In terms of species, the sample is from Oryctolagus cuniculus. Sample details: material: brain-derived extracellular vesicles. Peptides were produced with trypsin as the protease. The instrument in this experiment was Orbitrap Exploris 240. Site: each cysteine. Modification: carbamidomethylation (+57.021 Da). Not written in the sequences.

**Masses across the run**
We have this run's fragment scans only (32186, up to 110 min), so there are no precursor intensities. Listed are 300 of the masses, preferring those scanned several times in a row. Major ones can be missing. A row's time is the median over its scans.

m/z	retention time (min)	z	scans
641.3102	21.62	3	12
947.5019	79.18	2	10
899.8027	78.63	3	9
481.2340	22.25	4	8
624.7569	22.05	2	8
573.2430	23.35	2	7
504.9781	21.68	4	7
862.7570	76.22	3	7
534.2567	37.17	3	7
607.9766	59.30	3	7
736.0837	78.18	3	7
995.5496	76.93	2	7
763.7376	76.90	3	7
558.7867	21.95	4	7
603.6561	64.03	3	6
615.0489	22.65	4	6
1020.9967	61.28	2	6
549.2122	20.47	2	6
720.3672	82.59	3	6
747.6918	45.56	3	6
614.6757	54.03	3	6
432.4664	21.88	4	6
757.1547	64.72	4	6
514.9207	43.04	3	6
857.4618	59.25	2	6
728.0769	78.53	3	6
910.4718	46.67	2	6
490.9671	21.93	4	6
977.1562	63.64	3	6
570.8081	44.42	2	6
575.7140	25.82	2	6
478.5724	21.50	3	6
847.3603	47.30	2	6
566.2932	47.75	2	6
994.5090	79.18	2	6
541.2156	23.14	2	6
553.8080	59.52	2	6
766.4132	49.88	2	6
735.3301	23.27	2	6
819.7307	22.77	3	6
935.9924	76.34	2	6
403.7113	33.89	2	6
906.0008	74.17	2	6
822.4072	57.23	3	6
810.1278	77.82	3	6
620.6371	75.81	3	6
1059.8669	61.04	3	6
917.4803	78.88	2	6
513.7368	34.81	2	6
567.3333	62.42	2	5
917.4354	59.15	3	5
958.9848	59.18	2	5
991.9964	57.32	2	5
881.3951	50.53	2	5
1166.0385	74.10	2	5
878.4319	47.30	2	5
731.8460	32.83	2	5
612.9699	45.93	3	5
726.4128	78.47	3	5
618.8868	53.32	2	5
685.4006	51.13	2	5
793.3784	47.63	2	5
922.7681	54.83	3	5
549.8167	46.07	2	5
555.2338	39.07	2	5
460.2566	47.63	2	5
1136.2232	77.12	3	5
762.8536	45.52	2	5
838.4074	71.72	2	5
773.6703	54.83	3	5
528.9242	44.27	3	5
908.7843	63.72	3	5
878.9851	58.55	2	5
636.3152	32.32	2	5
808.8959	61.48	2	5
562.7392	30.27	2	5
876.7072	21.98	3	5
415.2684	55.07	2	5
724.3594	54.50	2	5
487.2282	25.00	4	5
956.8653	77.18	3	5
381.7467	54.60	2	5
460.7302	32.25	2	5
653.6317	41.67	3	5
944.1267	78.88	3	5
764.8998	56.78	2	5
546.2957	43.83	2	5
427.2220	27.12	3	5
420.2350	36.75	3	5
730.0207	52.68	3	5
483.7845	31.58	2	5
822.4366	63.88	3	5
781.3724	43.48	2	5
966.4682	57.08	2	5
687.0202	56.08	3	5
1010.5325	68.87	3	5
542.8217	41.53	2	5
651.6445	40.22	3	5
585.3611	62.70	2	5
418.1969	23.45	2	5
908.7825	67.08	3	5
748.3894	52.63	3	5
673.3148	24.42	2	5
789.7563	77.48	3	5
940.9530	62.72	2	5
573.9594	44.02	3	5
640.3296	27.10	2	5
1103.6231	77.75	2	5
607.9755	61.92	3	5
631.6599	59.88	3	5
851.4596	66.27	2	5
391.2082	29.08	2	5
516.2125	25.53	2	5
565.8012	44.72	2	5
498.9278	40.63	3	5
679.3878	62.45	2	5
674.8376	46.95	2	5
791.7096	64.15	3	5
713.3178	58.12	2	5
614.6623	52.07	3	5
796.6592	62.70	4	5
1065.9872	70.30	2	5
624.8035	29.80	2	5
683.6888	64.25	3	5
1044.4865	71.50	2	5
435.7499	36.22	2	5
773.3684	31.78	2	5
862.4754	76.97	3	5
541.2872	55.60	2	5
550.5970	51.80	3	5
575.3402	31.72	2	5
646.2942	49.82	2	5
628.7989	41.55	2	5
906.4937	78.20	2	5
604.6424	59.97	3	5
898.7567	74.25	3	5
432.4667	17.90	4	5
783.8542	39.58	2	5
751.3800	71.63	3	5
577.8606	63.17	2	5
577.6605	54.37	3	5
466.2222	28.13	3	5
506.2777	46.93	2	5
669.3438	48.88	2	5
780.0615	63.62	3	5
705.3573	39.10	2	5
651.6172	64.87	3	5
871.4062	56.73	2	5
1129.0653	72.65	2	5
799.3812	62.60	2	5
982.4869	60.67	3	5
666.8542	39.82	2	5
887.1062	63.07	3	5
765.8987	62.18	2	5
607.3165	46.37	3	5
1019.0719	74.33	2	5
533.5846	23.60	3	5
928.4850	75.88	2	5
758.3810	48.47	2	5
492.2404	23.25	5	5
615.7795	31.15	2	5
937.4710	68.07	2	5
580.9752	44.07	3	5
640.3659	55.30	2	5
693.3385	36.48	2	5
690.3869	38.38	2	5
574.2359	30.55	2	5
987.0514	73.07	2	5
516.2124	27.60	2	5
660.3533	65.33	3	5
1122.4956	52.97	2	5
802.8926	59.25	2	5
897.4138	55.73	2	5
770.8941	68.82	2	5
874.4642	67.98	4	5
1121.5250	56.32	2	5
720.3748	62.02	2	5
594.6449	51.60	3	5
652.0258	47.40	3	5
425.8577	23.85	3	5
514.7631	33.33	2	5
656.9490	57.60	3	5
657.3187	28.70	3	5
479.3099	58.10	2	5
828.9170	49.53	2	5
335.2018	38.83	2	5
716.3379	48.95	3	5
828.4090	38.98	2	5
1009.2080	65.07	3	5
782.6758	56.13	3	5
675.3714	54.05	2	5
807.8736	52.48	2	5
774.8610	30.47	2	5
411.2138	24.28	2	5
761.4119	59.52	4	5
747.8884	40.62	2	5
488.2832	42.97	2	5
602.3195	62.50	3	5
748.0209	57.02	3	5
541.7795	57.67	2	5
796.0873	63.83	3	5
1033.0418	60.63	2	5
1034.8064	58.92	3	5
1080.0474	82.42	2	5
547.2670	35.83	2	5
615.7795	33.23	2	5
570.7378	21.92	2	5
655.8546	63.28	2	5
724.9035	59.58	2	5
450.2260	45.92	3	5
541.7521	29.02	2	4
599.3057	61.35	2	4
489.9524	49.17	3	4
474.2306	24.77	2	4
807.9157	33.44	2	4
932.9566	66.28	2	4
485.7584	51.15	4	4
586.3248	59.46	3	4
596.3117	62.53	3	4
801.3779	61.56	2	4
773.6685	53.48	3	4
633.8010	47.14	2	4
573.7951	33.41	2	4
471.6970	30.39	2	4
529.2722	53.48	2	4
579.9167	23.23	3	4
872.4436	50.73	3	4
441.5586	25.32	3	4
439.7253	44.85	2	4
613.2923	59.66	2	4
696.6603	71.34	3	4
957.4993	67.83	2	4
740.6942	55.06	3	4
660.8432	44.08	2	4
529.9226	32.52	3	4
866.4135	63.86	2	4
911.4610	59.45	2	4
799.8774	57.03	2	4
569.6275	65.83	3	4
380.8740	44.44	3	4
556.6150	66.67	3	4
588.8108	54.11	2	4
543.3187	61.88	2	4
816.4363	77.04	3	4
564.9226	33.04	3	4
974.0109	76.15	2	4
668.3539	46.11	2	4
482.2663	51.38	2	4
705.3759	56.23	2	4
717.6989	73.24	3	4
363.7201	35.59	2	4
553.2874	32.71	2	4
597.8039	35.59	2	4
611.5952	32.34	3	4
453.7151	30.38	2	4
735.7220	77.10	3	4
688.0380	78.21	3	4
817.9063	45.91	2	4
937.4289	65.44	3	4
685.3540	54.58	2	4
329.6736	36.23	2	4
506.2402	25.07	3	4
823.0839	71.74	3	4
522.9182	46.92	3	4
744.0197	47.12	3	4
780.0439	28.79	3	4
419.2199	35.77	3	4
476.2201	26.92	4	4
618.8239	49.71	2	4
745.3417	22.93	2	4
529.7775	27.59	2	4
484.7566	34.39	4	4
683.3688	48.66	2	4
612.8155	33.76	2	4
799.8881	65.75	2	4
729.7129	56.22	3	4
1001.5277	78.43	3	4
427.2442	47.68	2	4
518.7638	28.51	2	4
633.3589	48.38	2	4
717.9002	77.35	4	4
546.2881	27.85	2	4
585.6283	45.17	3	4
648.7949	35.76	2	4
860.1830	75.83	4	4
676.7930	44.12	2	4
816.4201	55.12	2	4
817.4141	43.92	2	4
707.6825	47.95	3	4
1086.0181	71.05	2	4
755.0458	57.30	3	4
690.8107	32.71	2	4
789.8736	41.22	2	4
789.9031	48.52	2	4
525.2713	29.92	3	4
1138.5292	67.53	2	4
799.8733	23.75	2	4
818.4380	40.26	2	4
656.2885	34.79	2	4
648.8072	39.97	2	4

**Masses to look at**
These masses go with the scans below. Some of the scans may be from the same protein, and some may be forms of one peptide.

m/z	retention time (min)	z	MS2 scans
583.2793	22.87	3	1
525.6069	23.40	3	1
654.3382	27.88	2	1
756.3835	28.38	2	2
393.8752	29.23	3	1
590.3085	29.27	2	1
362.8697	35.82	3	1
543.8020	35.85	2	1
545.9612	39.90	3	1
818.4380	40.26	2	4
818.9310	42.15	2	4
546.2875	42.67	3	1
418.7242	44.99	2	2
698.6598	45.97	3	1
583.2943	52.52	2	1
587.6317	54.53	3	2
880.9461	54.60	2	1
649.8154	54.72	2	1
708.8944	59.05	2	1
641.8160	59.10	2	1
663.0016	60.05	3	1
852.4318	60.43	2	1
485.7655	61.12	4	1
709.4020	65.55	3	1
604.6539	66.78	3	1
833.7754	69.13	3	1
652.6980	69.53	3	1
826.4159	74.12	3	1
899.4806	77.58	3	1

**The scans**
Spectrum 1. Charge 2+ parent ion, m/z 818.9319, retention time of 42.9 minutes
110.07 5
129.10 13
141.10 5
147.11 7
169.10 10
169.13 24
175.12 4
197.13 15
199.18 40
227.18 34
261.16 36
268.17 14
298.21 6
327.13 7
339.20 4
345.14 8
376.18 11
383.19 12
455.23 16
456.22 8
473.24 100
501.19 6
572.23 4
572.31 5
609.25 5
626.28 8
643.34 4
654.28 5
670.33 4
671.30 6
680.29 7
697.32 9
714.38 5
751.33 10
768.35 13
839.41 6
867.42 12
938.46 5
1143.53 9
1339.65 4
Possible sequences:
1. LIAPVADNEAAVPN(deam)NK (90%)
2. LIAPVADNEAAVPNN(deam)K (5%)
The peaks do not settle the modification site.
From: L-lactate dehydrogenase (LDHB, A0A5F9DPL1)
Fragment assignments, assuming the first: [(473.24, "y4+"), (199.18, "a2+"), (261.16, "y2+"), (227.18, "b2+"), (169.13, "internal PV-CO"), (455.23, "y4-H2O+"), (197.13, "internal PV"), (268.17, "internal APV"), (129.10, "y1-H2O+"), (383.19, "internal PVAD"), (376.18, "y3+"), (169.10, "internal AP"), (1143.53, "y11+"), (626.28, "internal PVADNE"), (327.13, "internal PN(deam)N"), (147.11, "y1+"), (298.21, "b3+"), (141.10, "internal AP-CO"), (714.38, "y7+"), (572.31, "y5+"), (1339.65, "y13+"), (670.33, "y13++"), (339.20, "internal APVA"), (643.34, "y6+")]

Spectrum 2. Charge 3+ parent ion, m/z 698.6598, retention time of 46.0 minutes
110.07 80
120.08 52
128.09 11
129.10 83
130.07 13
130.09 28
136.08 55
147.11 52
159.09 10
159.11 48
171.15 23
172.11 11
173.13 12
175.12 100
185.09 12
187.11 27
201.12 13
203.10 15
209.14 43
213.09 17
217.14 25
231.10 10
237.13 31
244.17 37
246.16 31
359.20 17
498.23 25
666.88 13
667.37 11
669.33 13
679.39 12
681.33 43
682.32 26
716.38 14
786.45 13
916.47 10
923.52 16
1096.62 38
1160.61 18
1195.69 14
Possible sequences:
1. TEQELQSVCDALKDENSK (60%)
2. something else (40%)
From: Golgin B1 (GOLGB1, A0A5F9CF46), if the peptide is right
Fragment assignments: [(129.10, "y1-H2O+"), (147.11, "y1+"), (130.09, "y1-NH3+"), (213.09, "b2-H2O+"), (203.10, "a2+"), (231.10, "b2+")]

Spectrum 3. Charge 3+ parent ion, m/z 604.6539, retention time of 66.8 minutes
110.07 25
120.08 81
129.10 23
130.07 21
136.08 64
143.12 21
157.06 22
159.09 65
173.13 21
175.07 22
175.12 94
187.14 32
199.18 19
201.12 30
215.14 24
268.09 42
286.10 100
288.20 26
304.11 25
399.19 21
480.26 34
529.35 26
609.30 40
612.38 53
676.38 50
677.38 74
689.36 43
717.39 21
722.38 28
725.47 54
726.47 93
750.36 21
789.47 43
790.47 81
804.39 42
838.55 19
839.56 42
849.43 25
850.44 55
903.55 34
Possible sequences:
1. IPHECLVIGALESAFR (90%)
From: Protein phosphatase, Mg2+/Mn2+ dependent 1H (PPM1H, U3KPB1)
Fragment assignments: [(175.12, "y1+"), (120.08, "F immonium"), (850.44, "y8+"), (609.30, "y5+"), (480.26, "y4+"), (722.38, "y6+"), (849.43, "b7+"), (110.07, "H immonium"), (750.36, "b6+")]

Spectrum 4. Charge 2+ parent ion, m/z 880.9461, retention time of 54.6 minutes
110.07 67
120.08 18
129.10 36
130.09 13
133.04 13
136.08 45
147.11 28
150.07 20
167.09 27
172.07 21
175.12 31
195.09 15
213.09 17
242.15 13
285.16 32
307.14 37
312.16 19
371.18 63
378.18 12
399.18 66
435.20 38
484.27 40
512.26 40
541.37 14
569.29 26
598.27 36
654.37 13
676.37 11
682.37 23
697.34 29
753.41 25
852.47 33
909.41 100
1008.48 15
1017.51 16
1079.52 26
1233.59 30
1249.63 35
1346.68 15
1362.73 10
Possible sequences:
1. GFGHIGIAVPDVYGACK (99%)
From: Lactoylglutathione lyase (GLO1, A0A5F9DEA1)
Fragment assignments: [(909.41, "y8+"), (110.07, "H immonium"), (399.18, "b4+"), (371.18, "a4+"), (136.08, "Y immonium"), (512.26, "b5+"), (484.27, "a5+"), (435.20, "y4+"), (307.14, "y2+"), (129.10, "y1-H2O+"), (598.27, "y5+"), (1249.63, "y12+"), (852.47, "b9+"), (697.34, "y6+"), (147.11, "y1+"), (167.09, "internal GH-CO"), (1079.52, "y10+"), (569.29, "b6+"), (753.41, "b8+"), (682.37, "b7+"), (312.16, "internal VPD"), (120.08, "F immonium"), (213.09, "internal PD"), (195.09, "internal GH"), (1008.48, "y9+"), (133.04, "C(cam) immonium"), (130.09, "y1-NH3+"), (654.37, "a7+"), (242.15, "internal GIA"), (378.18, "y3+")]

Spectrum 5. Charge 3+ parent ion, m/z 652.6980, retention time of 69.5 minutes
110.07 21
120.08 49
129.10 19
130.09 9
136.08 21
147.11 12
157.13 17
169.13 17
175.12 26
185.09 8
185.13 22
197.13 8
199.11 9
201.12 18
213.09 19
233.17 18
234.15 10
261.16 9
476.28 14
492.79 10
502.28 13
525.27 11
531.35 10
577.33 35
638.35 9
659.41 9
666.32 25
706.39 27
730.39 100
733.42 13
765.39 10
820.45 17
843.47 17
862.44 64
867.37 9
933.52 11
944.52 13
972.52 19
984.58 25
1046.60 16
Possible sequences:
1. RFPTIDIEPDIQALLSK (99%)
From: Glutathione peroxidase (GPX1, G1SPZ7)
Fragment assignments: [(730.39, "b6+"), (120.08, "F immonium"), (984.58, "y9+"), (972.52, "b8+"), (129.10, "y1-H2O+"), (843.47, "b7+"), (502.28, "b4+"), (944.52, "a8+"), (147.11, "y1+"), (525.27, "internal PDIQA"), (492.79, "y9++"), (234.15, "y2+"), (531.35, "y5+"), (638.35, "internal PDIQAL"), (659.41, "y6+"), (130.09, "y1-NH3+")]
Probable second peptide in the scan: LATPTYGDLNHLVSATMSGVTTSLR, charge 4, m/z 652.09; its peaks: y1+ 175.12, b2+ 185.13, y4+ 476.28, y5+ 577.33, y7+ 733.42, y8+ 820.45

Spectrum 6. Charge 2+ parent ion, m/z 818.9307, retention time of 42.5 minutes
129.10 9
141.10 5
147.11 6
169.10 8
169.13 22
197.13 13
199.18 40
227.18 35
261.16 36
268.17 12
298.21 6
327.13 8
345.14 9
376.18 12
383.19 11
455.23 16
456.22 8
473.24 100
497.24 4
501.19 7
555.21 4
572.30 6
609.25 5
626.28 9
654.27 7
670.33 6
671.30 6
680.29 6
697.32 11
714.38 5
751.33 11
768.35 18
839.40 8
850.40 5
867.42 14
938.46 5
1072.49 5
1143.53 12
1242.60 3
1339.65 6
The same precursor as scan 1 and at about the same time. The peaks in common include that scan's y2+, y3+, y4+, y5+, y7+, y11+, y13+ and y13++.
Possible sequences:
1. LIAPVADNEAAVPN(deam)NK (90%)
2. LIAPVADNEAAVPNN(deam)K (10%)
The peaks do not settle the modification site.
From: L-lactate dehydrogenase (LDHB, A0A5F9DPL1)
Fragment assignments, assuming the first: [(473.24, "y4+"), (199.18, "a2+"), (261.16, "y2+"), (227.18, "b2+"), (169.13, "internal PV-CO"), (455.23, "y4-H2O+"), (197.13, "internal PV"), (268.17, "internal APV"), (1143.53, "y11+"), (376.18, "y3+"), (383.19, "internal PVAD"), (129.10, "y1-H2O+"), (626.28, "internal PVADNE"), (169.10, "internal AP"), (327.13, "internal PN(deam)N"), (1339.65, "y13+"), (572.30, "y5+"), (670.33, "y13++"), (298.21, "b3+"), (147.11, "y1+"), (714.38, "y7+"), (141.10, "internal AP-CO"), (1072.49, "y10+"), (497.24, "internal PVADN"), (1242.60, "y12+")]

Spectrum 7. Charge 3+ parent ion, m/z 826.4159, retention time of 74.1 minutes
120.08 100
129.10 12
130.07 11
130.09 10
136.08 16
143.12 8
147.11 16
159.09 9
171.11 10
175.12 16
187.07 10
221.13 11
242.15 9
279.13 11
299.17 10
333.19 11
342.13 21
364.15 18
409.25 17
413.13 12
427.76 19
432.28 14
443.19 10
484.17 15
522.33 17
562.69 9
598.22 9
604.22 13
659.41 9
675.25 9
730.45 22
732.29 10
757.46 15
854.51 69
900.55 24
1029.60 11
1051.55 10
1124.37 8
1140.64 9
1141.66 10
Possible sequences: unassigned

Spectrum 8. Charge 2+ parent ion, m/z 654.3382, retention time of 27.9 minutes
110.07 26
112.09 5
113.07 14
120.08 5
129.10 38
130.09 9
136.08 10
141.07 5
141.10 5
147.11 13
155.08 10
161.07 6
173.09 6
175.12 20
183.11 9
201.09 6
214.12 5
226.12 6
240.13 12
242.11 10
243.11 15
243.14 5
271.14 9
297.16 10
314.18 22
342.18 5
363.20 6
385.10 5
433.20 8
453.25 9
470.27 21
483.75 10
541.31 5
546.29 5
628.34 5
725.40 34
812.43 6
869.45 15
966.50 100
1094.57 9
Possible sequences:
1. GGVGAPGSPSAPPTR (99%)
From: Protein phosphatase, Mg2+/Mn2+ dependent 1H (PPM1H, U3KPB1)
Fragment assignments: [(966.50, "y10+"), (725.40, "y7+"), (314.18, "a5+"), (470.27, "y4+"), (175.12, "y1+"), (869.45, "y9+"), (155.08, "internal PG"), (483.75, "y10++"), (242.11, "internal PGS"), (453.25, "y4-NH3+"), (1094.57, "y12+"), (271.14, "b4+"), (363.20, "y7++"), (812.43, "y8+"), (226.12, "internal GAP"), (342.18, "b5+"), (214.12, "b3+"), (112.09, "R-NH3 immonium"), (628.34, "y6+"), (541.31, "y5+"), (243.14, "a4+")]

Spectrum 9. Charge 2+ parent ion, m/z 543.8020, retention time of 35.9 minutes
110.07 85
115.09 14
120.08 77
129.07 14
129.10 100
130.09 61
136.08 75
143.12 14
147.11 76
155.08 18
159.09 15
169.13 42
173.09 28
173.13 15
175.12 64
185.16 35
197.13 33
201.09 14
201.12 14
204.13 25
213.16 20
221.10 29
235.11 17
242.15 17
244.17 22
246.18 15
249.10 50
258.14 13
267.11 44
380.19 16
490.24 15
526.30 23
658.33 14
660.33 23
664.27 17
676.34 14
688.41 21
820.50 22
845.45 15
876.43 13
Possible sequences:
1. EHLQVSFVK (99%)
From: Glutaredoxin 3 (GLRX3, A0A5F9D9R3)
Fragment assignments: [(129.10, "y1-H2O+"), (110.07, "H immonium"), (120.08, "F immonium"), (147.11, "y1+"), (130.09, "y1-NH3+"), (249.10, "b2-H2O+"), (267.11, "b2+"), (820.50, "y7+"), (380.19, "b3+"), (490.24, "b4-H2O+"), (246.18, "y2+"), (676.34, "b6-H2O+")]

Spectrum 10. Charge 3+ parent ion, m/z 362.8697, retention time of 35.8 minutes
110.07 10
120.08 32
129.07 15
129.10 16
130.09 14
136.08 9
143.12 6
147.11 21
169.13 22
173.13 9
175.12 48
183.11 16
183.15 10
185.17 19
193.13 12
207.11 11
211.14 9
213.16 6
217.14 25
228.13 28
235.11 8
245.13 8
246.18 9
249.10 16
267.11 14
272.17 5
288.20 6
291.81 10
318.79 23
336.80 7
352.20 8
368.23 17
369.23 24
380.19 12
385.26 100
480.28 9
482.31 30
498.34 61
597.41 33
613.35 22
The same neutral mass as scan 9, at another charge and at about the same time. The peaks in common include that scan's b2+, b3+, y1+ and y2+.
Possible sequences:
1. EHLQVSFVK (99%)
From: Glutaredoxin 3 (GLRX3, A0A5F9D9R3)
Fragment assignments: [(120.08, "F immonium"), (147.11, "y1+"), (249.10, "b2-H2O+"), (129.10, "y1-H2O+"), (267.11, "b2+"), (130.09, "y1-NH3+"), (380.19, "b3+"), (110.07, "H immonium"), (246.18, "y2+"), (352.20, "a3+")]

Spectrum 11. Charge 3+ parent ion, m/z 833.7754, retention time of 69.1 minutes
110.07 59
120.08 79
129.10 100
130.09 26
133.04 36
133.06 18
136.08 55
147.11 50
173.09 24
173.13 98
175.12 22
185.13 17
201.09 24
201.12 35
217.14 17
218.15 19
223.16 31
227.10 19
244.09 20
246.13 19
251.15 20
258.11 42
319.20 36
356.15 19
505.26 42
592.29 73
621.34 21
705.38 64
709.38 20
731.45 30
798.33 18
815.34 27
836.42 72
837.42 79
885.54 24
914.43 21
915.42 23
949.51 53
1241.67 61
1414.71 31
Possible sequences:
1. QEIFQEQLAAVPEFHGLGPLFK at M+1 (60%)
2. something else (40%)
From: Coatomer subunit gamma (COPG1, G1SQ22), if the peptide is right
Fragment assignments: [(129.10, "y1-H2O+"), (120.08, "F immonium"), (1241.67, "y11+"), (110.07, "H immonium"), (147.11, "y1+"), (258.11, "b2+"), (731.45, "y7+"), (130.09, "y1-NH3+"), (621.34, "y11++")]

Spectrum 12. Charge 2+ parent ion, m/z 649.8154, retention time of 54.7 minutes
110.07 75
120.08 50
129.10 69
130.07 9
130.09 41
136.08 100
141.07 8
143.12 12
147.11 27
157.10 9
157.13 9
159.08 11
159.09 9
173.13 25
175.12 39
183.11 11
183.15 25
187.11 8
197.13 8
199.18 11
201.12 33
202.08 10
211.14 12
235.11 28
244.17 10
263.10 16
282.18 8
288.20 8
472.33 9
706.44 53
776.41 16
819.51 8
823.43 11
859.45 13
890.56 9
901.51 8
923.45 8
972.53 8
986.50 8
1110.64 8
Possible sequences:
1. DFLM(ox)QQTMLR (99%)
From: Lactoylglutathione lyase (GLO1, A0A5F9DEA1)
Fragment assignments: [(120.08, "F immonium"), (175.12, "y1+"), (235.11, "a2+"), (776.41, "y6+"), (263.10, "b2+"), (859.45, "y7-CH4SO+"), (923.45, "y7+"), (972.53, "y8-CH4SO+"), (288.20, "y2+")]

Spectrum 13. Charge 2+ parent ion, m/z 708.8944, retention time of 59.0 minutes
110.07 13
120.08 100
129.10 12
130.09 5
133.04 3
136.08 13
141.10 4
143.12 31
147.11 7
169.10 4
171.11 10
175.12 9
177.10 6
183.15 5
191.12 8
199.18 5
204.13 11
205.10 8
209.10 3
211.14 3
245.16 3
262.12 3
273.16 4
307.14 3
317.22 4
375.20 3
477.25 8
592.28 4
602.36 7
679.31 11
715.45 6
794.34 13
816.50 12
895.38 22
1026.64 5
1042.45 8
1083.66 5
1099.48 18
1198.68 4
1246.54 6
Possible sequences:
1. AFDGPITITIVNR (99%)
From: CD44 antigen (CD44, A0A5F9DPC5)
Fragment assignments: [(120.08, "F immonium"), (816.50, "y7+"), (175.12, "y1+"), (191.12, "a2+"), (602.36, "y5+"), (715.45, "y6+"), (1026.64, "y9+"), (1083.66, "y10+"), (1198.68, "y11+")]
Probable second peptide in the scan: GIFGFTDSDCIGK, charge 2, m/z 708.82; its peaks: y1+ 147.11, b2+ 171.11, y2+ 204.13, y3+ 317.22, b4+ 375.20, y4+ 477.25, y5+ 592.28, y6+ 679.31, y7+ 794.34, y8+ 895.38, y9+ 1042.45, y10+ 1099.48, y11+ 1246.54

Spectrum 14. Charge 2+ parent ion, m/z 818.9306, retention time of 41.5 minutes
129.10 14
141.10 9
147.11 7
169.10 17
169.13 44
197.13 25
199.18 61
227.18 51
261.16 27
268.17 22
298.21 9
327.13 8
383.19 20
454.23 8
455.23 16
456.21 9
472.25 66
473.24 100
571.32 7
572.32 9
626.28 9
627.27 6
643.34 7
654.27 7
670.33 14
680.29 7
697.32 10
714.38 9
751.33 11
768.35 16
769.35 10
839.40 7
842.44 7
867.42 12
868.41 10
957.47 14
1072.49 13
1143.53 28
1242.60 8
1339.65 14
The same precursor as scan 6. A modification may sit on another residue here, which would move the fragments between the two sites. The peaks in common include scan 6's b3+, y1+, y2+, y10+, y11+, y12+, y13+ and y13++.
Possible sequences:
1. LIAPVADN(deam)EAAVPNNK (60%)
2. LIAPVADNEAAVPN(deam)NK (25%)
3. something else (15%)
The peaks do not settle the modification site.
From: L-lactate dehydrogenase (LDHB, A0A5F9DPL1), if the peptide is right
Fragment assignments, assuming the first: [(472.25, "y4+"), (199.18, "a2+"), (227.18, "b2+"), (169.13, "internal PV-CO"), (1143.53, "y11+"), (261.16, "y2+"), (197.13, "internal PV"), (268.17, "internal APV"), (383.19, "internal PVAD"), (169.10, "internal AP"), (455.23, "y4-NH3+"), (670.33, "y13++"), (1339.65, "y13+"), (129.10, "y1-H2O+"), (957.47, "y9+"), (1072.49, "y10+"), (141.10, "internal AP-CO"), (298.21, "b3+"), (1242.60, "y12+"), (147.11, "y1+"), (842.44, "y8+"), (571.32, "y5+"), (627.27, "internal PVADN(deam)E")]

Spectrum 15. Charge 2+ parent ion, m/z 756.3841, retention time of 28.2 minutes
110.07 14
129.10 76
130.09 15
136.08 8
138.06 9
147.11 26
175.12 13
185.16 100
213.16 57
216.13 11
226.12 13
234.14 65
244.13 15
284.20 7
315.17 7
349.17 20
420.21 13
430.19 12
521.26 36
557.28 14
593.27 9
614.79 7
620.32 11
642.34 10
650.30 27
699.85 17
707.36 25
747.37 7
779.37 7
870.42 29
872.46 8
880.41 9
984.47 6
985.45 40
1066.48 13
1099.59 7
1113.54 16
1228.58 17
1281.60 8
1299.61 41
Possible sequences:
1. IVADKDYSVTAN(deam)SK (99%)
From: L-lactate dehydrogenase (LDHB, A0A5F9DPL1)
Fragment assignments: [(185.16, "a2+"), (129.10, "y1-H2O+"), (234.14, "y2+"), (213.16, "b2+"), (1299.61, "y12+"), (985.45, "y9+"), (521.26, "y5+"), (870.42, "y8+"), (650.30, "y12++"), (147.11, "y1+"), (707.36, "y7+"), (349.17, "y3+"), (699.85, "y13++"), (1228.58, "y11+"), (1113.54, "y10+"), (130.09, "y1-NH3+"), (244.13, "internal DK"), (557.28, "y10++"), (420.21, "y4+"), (430.19, "internal ADKD"), (620.32, "y6+"), (216.13, "y2-H2O+"), (642.34, "b6+"), (136.08, "Y immonium"), (1281.60, "y12-H2O+"), (747.37, "p-H2O++"), (284.20, "b3+"), (614.79, "y11++"), (315.17, "internal ADK")]

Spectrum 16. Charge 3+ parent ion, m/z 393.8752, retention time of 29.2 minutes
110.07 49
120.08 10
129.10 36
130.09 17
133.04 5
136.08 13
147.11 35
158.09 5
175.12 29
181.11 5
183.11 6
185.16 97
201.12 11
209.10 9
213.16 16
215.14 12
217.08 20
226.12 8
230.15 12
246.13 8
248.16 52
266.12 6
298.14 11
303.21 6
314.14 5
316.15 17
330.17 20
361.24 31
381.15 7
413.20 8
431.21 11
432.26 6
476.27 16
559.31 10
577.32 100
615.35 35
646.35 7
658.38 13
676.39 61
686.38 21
Possible sequences:
1. LDGAHAPELTR (90%)
From: Glutaredoxin 3 (GLRX3, A0A5F9D9R3)
Fragment assignments: [(110.07, "H immonium"), (615.35, "y5+"), (175.12, "y1+"), (686.38, "y6+"), (201.12, "a2+"), (158.09, "y1-NH3+")]

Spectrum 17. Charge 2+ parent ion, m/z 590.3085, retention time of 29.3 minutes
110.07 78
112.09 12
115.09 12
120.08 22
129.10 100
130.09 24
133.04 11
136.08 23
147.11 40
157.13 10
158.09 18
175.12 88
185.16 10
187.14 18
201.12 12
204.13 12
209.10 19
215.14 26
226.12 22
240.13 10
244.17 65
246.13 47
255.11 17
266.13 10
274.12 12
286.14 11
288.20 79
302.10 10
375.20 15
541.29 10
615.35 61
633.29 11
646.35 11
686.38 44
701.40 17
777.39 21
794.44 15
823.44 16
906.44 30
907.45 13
The same neutral mass as scan 16, at another charge and at about the same time. Shared peaks include scan 16's y1+, y5+ and y6+.
Possible sequences:
1. LDGAHAPELTR (99%)
From: Glutaredoxin 3 (GLRX3, A0A5F9D9R3)
Fragment assignments: [(175.12, "y1+"), (110.07, "H immonium"), (615.35, "y5+"), (686.38, "y6+"), (158.09, "y1-NH3+"), (823.44, "y7+"), (201.12, "a2+"), (112.09, "R-NH3 immonium"), (286.14, "b3+"), (266.13, "internal GAH")]

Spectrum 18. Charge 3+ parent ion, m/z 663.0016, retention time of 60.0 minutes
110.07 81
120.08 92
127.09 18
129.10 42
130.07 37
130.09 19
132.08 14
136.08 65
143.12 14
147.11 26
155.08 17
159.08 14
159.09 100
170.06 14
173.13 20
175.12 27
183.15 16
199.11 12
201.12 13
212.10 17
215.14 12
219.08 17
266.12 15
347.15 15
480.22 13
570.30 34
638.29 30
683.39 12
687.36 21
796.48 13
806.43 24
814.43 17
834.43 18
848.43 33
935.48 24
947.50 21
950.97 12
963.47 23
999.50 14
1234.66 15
Possible sequences:
1. YVRPGGGFEPNFMLFQK (90%)
From: Glutathione peroxidase (GPX1, G1SPZ7)
Fragment assignments: [(120.08, "F immonium"), (136.08, "Y immonium"), (129.10, "y1-H2O+"), (147.11, "y1+"), (806.43, "a8+"), (935.48, "a9+"), (963.47, "b9+"), (687.36, "b7+"), (130.09, "y1-NH3+"), (834.43, "b8+"), (212.10, "internal PGG")]

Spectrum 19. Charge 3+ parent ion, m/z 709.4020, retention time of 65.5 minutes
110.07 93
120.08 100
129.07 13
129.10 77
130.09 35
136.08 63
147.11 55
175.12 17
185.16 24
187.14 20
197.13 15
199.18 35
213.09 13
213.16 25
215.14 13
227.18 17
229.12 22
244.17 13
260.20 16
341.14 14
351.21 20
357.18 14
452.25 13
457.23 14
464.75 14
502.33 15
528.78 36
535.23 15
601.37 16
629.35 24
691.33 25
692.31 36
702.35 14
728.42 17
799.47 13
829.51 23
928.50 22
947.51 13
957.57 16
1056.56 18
Possible sequences:
1. LLQHHVAEQLQDLVEILK (99%)
From: Protein phosphatase, Mg2+/Mn2+ dependent 1H (PPM1H, U3KPB1)
Fragment assignments: [(110.07, "H immonium"), (129.10, "y1-H2O+"), (147.11, "y1+"), (528.78, "b9++"), (130.09, "y1-NH3+"), (199.18, "a2+"), (213.16, "internal LV"), (629.35, "b5+"), (185.16, "internal LV-CO"), (829.51, "y7+"), (928.50, "b8+"), (229.12, "internal DL"), (187.14, "y3++"), (1056.56, "b9+"), (227.18, "b2+"), (728.42, "b6+"), (957.57, "y8+"), (260.20, "y2+"), (502.33, "y4+"), (457.23, "internal DLVE"), (464.75, "b8++"), (357.18, "internal LQD"), (799.47, "b7+")]

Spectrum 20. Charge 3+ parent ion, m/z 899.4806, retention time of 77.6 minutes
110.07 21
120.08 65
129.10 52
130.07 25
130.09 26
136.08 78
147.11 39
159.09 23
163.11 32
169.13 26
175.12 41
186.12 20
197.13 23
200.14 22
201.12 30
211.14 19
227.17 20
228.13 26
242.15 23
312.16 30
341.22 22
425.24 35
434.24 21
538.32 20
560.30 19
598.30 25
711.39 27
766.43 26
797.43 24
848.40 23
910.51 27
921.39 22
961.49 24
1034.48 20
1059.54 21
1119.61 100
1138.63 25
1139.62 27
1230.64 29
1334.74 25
Possible sequences:
1. YSPNCIIIVVSNPVDILTYVTWK at M+2 (85%)
2. something else (15%)
From: L-lactate dehydrogenase (LDHB, A0A5F9DPL1)
Fragment assignments: [(136.08, "Y immonium"), (129.10, "y1-H2O+"), (147.11, "y1+"), (425.24, "internal PVDI"), (312.16, "internal PVD"), (711.39, "internal PNCIII"), (910.51, "y7+"), (130.09, "y1-NH3+"), (1138.63, "y9+"), (1334.74, "y11+"), (797.43, "y6+"), (961.49, "b8+"), (159.09, "W immonium"), (848.40, "b7+"), (434.24, "y3+")]

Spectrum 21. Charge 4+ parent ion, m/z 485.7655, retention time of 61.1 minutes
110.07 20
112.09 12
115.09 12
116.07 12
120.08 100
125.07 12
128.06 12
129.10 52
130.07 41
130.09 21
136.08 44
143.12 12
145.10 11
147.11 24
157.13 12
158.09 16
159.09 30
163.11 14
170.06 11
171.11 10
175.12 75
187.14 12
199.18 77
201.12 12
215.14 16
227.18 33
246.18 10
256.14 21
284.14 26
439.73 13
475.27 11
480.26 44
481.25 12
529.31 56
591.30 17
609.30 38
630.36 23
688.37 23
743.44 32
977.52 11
Relative to scan 3, this peptide measures about 128.09 Da heavier. The peaks in common include scan 3's y1+, y4+ and y5+. Shifted by that mass: scan 3's b7+ to 977.52 (b8+ here).
Possible sequences:
1. KIPHECLVIGALESAFR (90%)
From: Protein phosphatase, Mg2+/Mn2+ dependent 1H (PPM1H, U3KPB1)
Fragment assignments: [(120.08, "F immonium"), (175.12, "y1+"), (480.26, "y4+"), (609.30, "y5+"), (110.07, "H immonium"), (158.09, "y1-NH3+"), (439.73, "b7++"), (112.09, "R-NH3 immonium"), (977.52, "b8+")]

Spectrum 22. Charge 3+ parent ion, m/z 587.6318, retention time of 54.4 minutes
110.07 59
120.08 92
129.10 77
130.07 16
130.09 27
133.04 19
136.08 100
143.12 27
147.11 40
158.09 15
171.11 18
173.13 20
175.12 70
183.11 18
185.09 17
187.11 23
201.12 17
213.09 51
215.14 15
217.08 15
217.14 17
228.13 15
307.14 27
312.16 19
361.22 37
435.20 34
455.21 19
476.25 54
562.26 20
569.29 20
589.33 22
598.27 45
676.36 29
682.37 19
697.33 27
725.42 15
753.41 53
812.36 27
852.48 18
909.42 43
Same neutral mass as scan 4, in a different charge state and at about the same time. The peaks in common include scan 4's b8+, b9+, y1+, y2+, y4+, y5+, y6+ and y8+.
Possible sequences:
1. GFGHIGIAVPDVYGACK (99%)
From: Lactoylglutathione lyase (GLO1, A0A5F9DEA1)
Fragment assignments: [(136.08, "Y immonium"), (120.08, "F immonium"), (129.10, "y1-H2O+"), (110.07, "H immonium"), (753.41, "b8+"), (213.09, "internal PD"), (598.27, "y5+"), (909.42, "y8+"), (147.11, "y1+"), (435.20, "y4+"), (697.33, "y6+"), (812.36, "y7+"), (143.12, "internal IG-CO"), (307.14, "y2+"), (130.09, "y1-NH3+"), (569.29, "b6+"), (133.04, "C(cam) immonium"), (312.16, "internal VPD"), (682.37, "b7+"), (455.21, "y8++"), (852.48, "b9+"), (171.11, "internal IG"), (185.09, "internal PD-CO"), (725.42, "a8+")]

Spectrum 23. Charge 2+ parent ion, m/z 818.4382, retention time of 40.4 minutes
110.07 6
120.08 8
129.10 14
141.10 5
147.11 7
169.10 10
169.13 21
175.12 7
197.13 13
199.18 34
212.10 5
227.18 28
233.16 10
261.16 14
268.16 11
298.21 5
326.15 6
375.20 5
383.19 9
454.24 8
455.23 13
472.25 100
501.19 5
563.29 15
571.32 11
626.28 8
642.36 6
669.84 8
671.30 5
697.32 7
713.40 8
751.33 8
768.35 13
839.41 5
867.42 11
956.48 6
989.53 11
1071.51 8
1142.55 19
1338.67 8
Against scan 6, this peptide measures about 0.98 Da lighter. Recurring here: that scan's b2+, b3+, y1+ and y2+. Moved by the same mass: that scan's y3+ to 375.20, y4+ to 472.25, y5+ to 571.32, y7+ to 713.40, y10+ to 1071.51.
Possible sequences:
1. LIAPVADNEAAVPNNK (99%)
From: L-lactate dehydrogenase (LDHB, A0A5F9DPL1)
Fragment assignments: [(472.25, "y4+"), (199.18, "a2+"), (227.18, "b2+"), (169.13, "internal PV-CO"), (1142.55, "y11+"), (261.16, "y2+"), (129.10, "y1-H2O+"), (197.13, "internal PV"), (455.23, "y4-NH3+"), (571.32, "y5+"), (268.16, "internal APV"), (169.10, "internal AP"), (383.19, "internal PVAD"), (626.28, "internal PVADNE"), (1071.51, "y10+"), (1338.67, "y13+"), (713.40, "y7+"), (669.84, "y13++"), (454.24, "y4-H2O+"), (147.11, "y1+"), (956.48, "y9+"), (642.36, "y6+"), (326.15, "internal PNN"), (212.10, "internal PN"), (141.10, "internal AP-CO"), (298.21, "b3+"), (375.20, "y3+")]

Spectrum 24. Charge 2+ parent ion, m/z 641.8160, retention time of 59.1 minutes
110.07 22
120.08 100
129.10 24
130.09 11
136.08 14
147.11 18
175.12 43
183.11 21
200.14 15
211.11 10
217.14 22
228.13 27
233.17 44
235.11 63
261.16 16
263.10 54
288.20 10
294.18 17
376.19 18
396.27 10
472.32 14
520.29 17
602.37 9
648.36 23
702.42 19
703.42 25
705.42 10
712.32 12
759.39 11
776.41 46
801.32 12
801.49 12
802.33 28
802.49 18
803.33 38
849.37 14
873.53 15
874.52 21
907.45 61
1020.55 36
Relative to scan 12, this peptide measures about 16.00 Da lighter. The peaks in common include that scan's b2+, y1+, y2+ and y6+. Moved by the same mass: scan 12's y7+ to 907.45.
Possible sequences:
1. DFLMQQTMLR (99%)
From: Lactoylglutathione lyase (GLO1, A0A5F9DEA1)
Fragment assignments: [(120.08, "F immonium"), (235.11, "a2+"), (907.45, "y7+"), (263.10, "b2+"), (776.41, "y6+"), (233.17, "internal FL-CO"), (175.12, "y1+"), (648.36, "y5+"), (376.19, "b3+"), (520.29, "y4+"), (261.16, "internal FL"), (288.20, "y2+")]

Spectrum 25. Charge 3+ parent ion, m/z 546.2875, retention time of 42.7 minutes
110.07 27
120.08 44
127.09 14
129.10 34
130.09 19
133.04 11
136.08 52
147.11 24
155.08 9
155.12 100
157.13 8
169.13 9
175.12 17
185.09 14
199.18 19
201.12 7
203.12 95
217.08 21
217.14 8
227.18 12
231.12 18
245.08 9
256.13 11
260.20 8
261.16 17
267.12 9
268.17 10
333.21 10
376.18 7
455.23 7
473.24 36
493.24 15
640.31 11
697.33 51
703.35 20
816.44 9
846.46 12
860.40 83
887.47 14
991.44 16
Same neutral mass as scan 6, at another charge and at about the same time. Recurring here: that scan's b2+, y1+, y2+, y3+ and y4+.
Possible sequences:
1. LIAPVADNEAAVPN(deam)NK (85%)
2. something else (15%)
From: L-lactate dehydrogenase (LDHB, A0A5F9DPL1)
Fragment assignments: [(697.33, "y14-NH3++"), (473.24, "y4+"), (129.10, "y1-H2O+"), (147.11, "y1+"), (199.18, "a2+"), (130.09, "y1-NH3+"), (261.16, "y2+"), (227.18, "b2+"), (268.17, "internal APV"), (455.23, "y4-H2O+"), (376.18, "y3+")]

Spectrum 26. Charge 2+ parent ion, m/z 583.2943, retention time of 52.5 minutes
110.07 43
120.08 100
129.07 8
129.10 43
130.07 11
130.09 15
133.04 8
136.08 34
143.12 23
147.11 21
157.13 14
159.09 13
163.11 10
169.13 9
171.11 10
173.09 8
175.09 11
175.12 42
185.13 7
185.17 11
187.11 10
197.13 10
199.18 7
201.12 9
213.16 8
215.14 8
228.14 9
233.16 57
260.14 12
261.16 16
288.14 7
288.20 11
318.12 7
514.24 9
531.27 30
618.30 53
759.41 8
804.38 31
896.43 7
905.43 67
Possible sequences:
1. FITWSPVCR (99%)
From: Glutathione peroxidase (GPX1, G1SPZ7)
Fragment assignments: [(120.08, "F immonium"), (905.43, "y7+"), (233.16, "a2+"), (618.30, "y5+"), (175.12, "y1+"), (804.38, "y6+"), (531.27, "y4+"), (261.16, "b2+"), (159.09, "W immonium"), (260.14, "internal TW-CO"), (197.13, "internal PV"), (169.13, "internal PV-CO"), (514.24, "y4-NH3+"), (133.04, "C(cam) immonium"), (215.14, "internal IT"), (318.12, "y2-NH3+"), (288.14, "internal TW")]

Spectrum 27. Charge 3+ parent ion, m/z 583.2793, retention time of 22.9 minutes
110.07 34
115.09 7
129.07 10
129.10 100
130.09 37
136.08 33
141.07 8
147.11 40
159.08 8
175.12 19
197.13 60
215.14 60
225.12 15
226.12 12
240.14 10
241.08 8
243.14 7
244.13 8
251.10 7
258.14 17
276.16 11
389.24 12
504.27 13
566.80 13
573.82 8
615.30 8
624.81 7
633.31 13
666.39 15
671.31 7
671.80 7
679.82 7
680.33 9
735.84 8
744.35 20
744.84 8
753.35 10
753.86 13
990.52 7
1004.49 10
Possible sequences:
1. ELEEDKENKEDLEK (99%)
From: Golgin B1 (GOLGB1, A0A5F9CF46)
Fragment assignments: [(129.10, "y1-H2O+"), (215.14, "a2+"), (147.11, "y1+"), (130.09, "y1-NH3+"), (744.35, "b6+"), (258.14, "y2-H2O+"), (225.12, "b2-H2O+"), (633.31, "y5+"), (753.86, "y12++ isotope"), (504.27, "y4+"), (566.80, "y9++"), (389.24, "y3+"), (276.16, "y2+"), (753.35, "y12++"), (1004.49, "y8+"), (680.33, "y11-NH3++"), (615.30, "y5-H2O+"), (744.84, "y12-NH3++"), (244.13, "internal DK"), (243.14, "b2+"), (679.82, "y11-H2O++")]

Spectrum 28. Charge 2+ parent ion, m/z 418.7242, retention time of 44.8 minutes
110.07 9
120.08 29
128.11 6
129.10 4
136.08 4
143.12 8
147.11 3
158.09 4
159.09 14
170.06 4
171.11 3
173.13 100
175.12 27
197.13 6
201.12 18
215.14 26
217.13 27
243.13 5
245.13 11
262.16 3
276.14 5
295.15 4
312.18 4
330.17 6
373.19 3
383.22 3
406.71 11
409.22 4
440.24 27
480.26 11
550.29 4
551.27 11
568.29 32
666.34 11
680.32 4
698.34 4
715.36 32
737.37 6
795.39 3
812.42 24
Possible sequences:
1. VAWAFSR (99%)
From: Lactoylglutathione lyase (GLO1, A0A5F9DEA1)
Fragment assignments: [(120.08, "F immonium"), (175.12, "y1+"), (159.09, "W immonium"), (480.26, "y4+"), (245.13, "y2-NH3+"), (666.34, "y5+"), (143.12, "a2+"), (737.37, "y6+"), (158.09, "y1-NH3+"), (409.22, "y3+"), (262.16, "y2+"), (171.11, "b2+")]

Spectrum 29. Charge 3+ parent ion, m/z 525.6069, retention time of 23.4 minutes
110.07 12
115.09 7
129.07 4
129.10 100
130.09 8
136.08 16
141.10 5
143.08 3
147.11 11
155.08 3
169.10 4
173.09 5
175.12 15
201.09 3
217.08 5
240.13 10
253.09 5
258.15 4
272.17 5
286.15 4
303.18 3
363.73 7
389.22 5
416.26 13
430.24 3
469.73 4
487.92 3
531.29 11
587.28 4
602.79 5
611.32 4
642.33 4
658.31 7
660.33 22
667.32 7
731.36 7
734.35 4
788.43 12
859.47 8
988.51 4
Possible sequences:
1. LKESEEAKEDLQR (99%)
From: Golgin B1 (GOLGB1, A0A5F9CF46)
Fragment assignments: [(660.33, "y5+"), (175.12, "y1+"), (416.26, "y3+"), (788.43, "y6+"), (531.29, "y4+"), (859.47, "y7+"), (667.32, "y11++"), (658.31, "y11-H2O++"), (731.36, "y12++"), (602.79, "y10++"), (988.51, "y8+"), (642.33, "y5-H2O+"), (430.24, "y7++"), (303.18, "y2+")]

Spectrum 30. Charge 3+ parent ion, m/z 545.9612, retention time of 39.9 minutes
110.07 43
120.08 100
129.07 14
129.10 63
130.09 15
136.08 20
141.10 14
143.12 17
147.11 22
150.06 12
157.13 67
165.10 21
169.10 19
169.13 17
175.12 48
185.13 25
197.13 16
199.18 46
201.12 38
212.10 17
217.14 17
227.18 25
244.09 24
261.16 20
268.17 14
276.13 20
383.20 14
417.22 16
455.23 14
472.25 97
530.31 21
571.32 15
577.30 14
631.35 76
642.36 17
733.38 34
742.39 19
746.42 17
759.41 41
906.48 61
The same neutral mass as scan 23, at another charge. The peaks in common include that scan's b2+, y1+, y2+, y4+, y5+ and y6+.
Possible sequences:
1. LIAPVADNEAAVPNNK (90%)
From: L-lactate dehydrogenase (LDHB, A0A5F9DPL1)
Fragment assignments: [(472.25, "y4+"), (129.10, "y1-H2O+"), (199.18, "a2+"), (227.18, "b2+"), (147.11, "y1+"), (261.16, "y2+"), (642.36, "y6+"), (130.09, "y1-NH3+"), (571.32, "y5+"), (268.17, "internal APV"), (383.20, "internal PVAD"), (455.23, "y4-NH3+")]
Probable second peptide in the scan: AIFQTIQNR, charge 2, m/z 545.80; its peaks: y1+ 175.12, b2+ 185.13, y3+ 417.22, y4+ 530.31, y5+ 631.35, y6+ 759.41, y7+ 906.48

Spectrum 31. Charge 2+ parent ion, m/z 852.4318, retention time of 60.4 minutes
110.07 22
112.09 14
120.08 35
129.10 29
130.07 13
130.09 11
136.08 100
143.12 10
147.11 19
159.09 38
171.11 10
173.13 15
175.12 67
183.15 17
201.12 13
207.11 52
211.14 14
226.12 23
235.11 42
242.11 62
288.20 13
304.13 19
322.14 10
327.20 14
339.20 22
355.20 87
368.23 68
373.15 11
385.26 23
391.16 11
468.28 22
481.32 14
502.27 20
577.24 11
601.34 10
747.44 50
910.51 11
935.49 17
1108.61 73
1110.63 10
Possible sequences:
1. AYSSWPTYPQLYVK at M+1 (90%)
From: Glutaredoxin 3 (GLRX3, A0A5F9D9R3)
Fragment assignments: [(136.08, "Y immonium"), (1108.61, "y9+"), (207.11, "a2+"), (747.44, "y6+"), (235.11, "b2+"), (159.09, "W immonium"), (129.10, "y1-H2O+"), (339.20, "internal PQL"), (502.27, "internal YPQL"), (147.11, "y1+"), (304.13, "b3-H2O+"), (910.51, "y7+"), (130.09, "y1-NH3+"), (577.24, "b5-H2O+"), (391.16, "b4-H2O+"), (322.14, "b3+"), (601.34, "internal PQLYV")]

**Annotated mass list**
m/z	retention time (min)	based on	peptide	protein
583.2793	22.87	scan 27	ELEEDKENKEDLEK	GOLGB1
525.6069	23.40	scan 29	LKESEEAKEDLQR	GOLGB1
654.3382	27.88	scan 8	GGVGAPGSPSAPPTR	PPM1H
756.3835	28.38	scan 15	IVADKDYSVTAN(deam)SK	LDHB
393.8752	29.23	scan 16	LDGAHAPELTR	GLRX3
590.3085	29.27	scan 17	LDGAHAPELTR	GLRX3
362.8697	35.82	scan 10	EHLQVSFVK	GLRX3
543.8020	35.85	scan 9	EHLQVSFVK	GLRX3
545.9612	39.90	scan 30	LIAPVADNEAAVPNNK	LDHB
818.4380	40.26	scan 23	LIAPVADNEAAVPNNK	LDHB
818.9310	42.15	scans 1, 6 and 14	LIAPVADNEAAVPN(deam)NK (site uncertain)	LDHB
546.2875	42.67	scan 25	LIAPVADNEAAVPN(deam)NK	LDHB
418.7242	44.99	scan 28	VAWAFSR	GLO1
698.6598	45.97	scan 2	TEQELQSVCDALKDENSK (uncertain)	GOLGB1, if the peptide is right
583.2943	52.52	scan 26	FITWSPVCR	GPX1
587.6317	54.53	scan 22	GFGHIGIAVPDVYGACK	GLO1
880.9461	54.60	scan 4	GFGHIGIAVPDVYGACK	GLO1
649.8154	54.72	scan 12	DFLM(ox)QQTMLR	GLO1
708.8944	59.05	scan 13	AFDGPITITIVNR	CD44
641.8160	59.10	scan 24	DFLMQQTMLR	GLO1
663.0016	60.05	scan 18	YVRPGGGFEPNFMLFQK	GPX1
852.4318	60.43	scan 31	AYSSWPTYPQLYVK at M+1	GLRX3
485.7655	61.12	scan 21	KIPHECLVIGALESAFR	PPM1H
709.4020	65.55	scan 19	LLQHHVAEQLQDLVEILK	PPM1H
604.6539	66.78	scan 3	IPHECLVIGALESAFR	PPM1H
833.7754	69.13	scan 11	QEIFQEQLAAVPEFHGLGPLFK at M+1 (uncertain)	COPG1, if the peptide is right
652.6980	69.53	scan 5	RFPTIDIEPDIQALLSK	GPX1
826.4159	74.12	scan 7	unknown	-
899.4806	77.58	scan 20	YSPNCIIIVVSNPVDILTYVTWK at M+2	LDHB

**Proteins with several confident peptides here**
- Scans 1, 6, 15, 20, 23, 25 and 30: 3 peptides of L-lactate dehydrogenase (LDHB, A0A5F9DPL1). These scans cover residues 8-23, 78-91 and 128-150 of its 334 residues. Scan 14 may belong here too.
- Scans 3, 8, 19 and 21: 4 peptides of Protein phosphatase, Mg2+/Mn2+ dependent 1H (PPM1H, U3KPB1). These scans cover residues 166-183, 215-229 and 235-251 of its 515 residues.
- Scans 4, 12, 22, 24 and 28: 3 peptides of Lactoylglutathione lyase (GLO1, A0A5F9DEA1). These scans cover residues 51-60, 111-117 and 146-162 of its 206 residues.
- Scans 5, 18 and 26: 3 peptides of Glutathione peroxidase (GPX1, G1SPZ7). These scans cover residues 95-111, 146-154 and 179-195 of its 200 residues.
- Scans 9, 10, 16, 17 and 31: 3 peptides of Glutaredoxin 3 (GLRX3, A0A5F9D9R3). These scans cover residues 31-39, 72-82 and 267-280 of its 508 residues.
- Scans 27 and 29: 2 peptides of Golgin B1 (GOLGB1, A0A5F9CF46). These scans cover residues 992-1005 and 2526-2538 of its 3330 residues. Scan 2 may belong here too.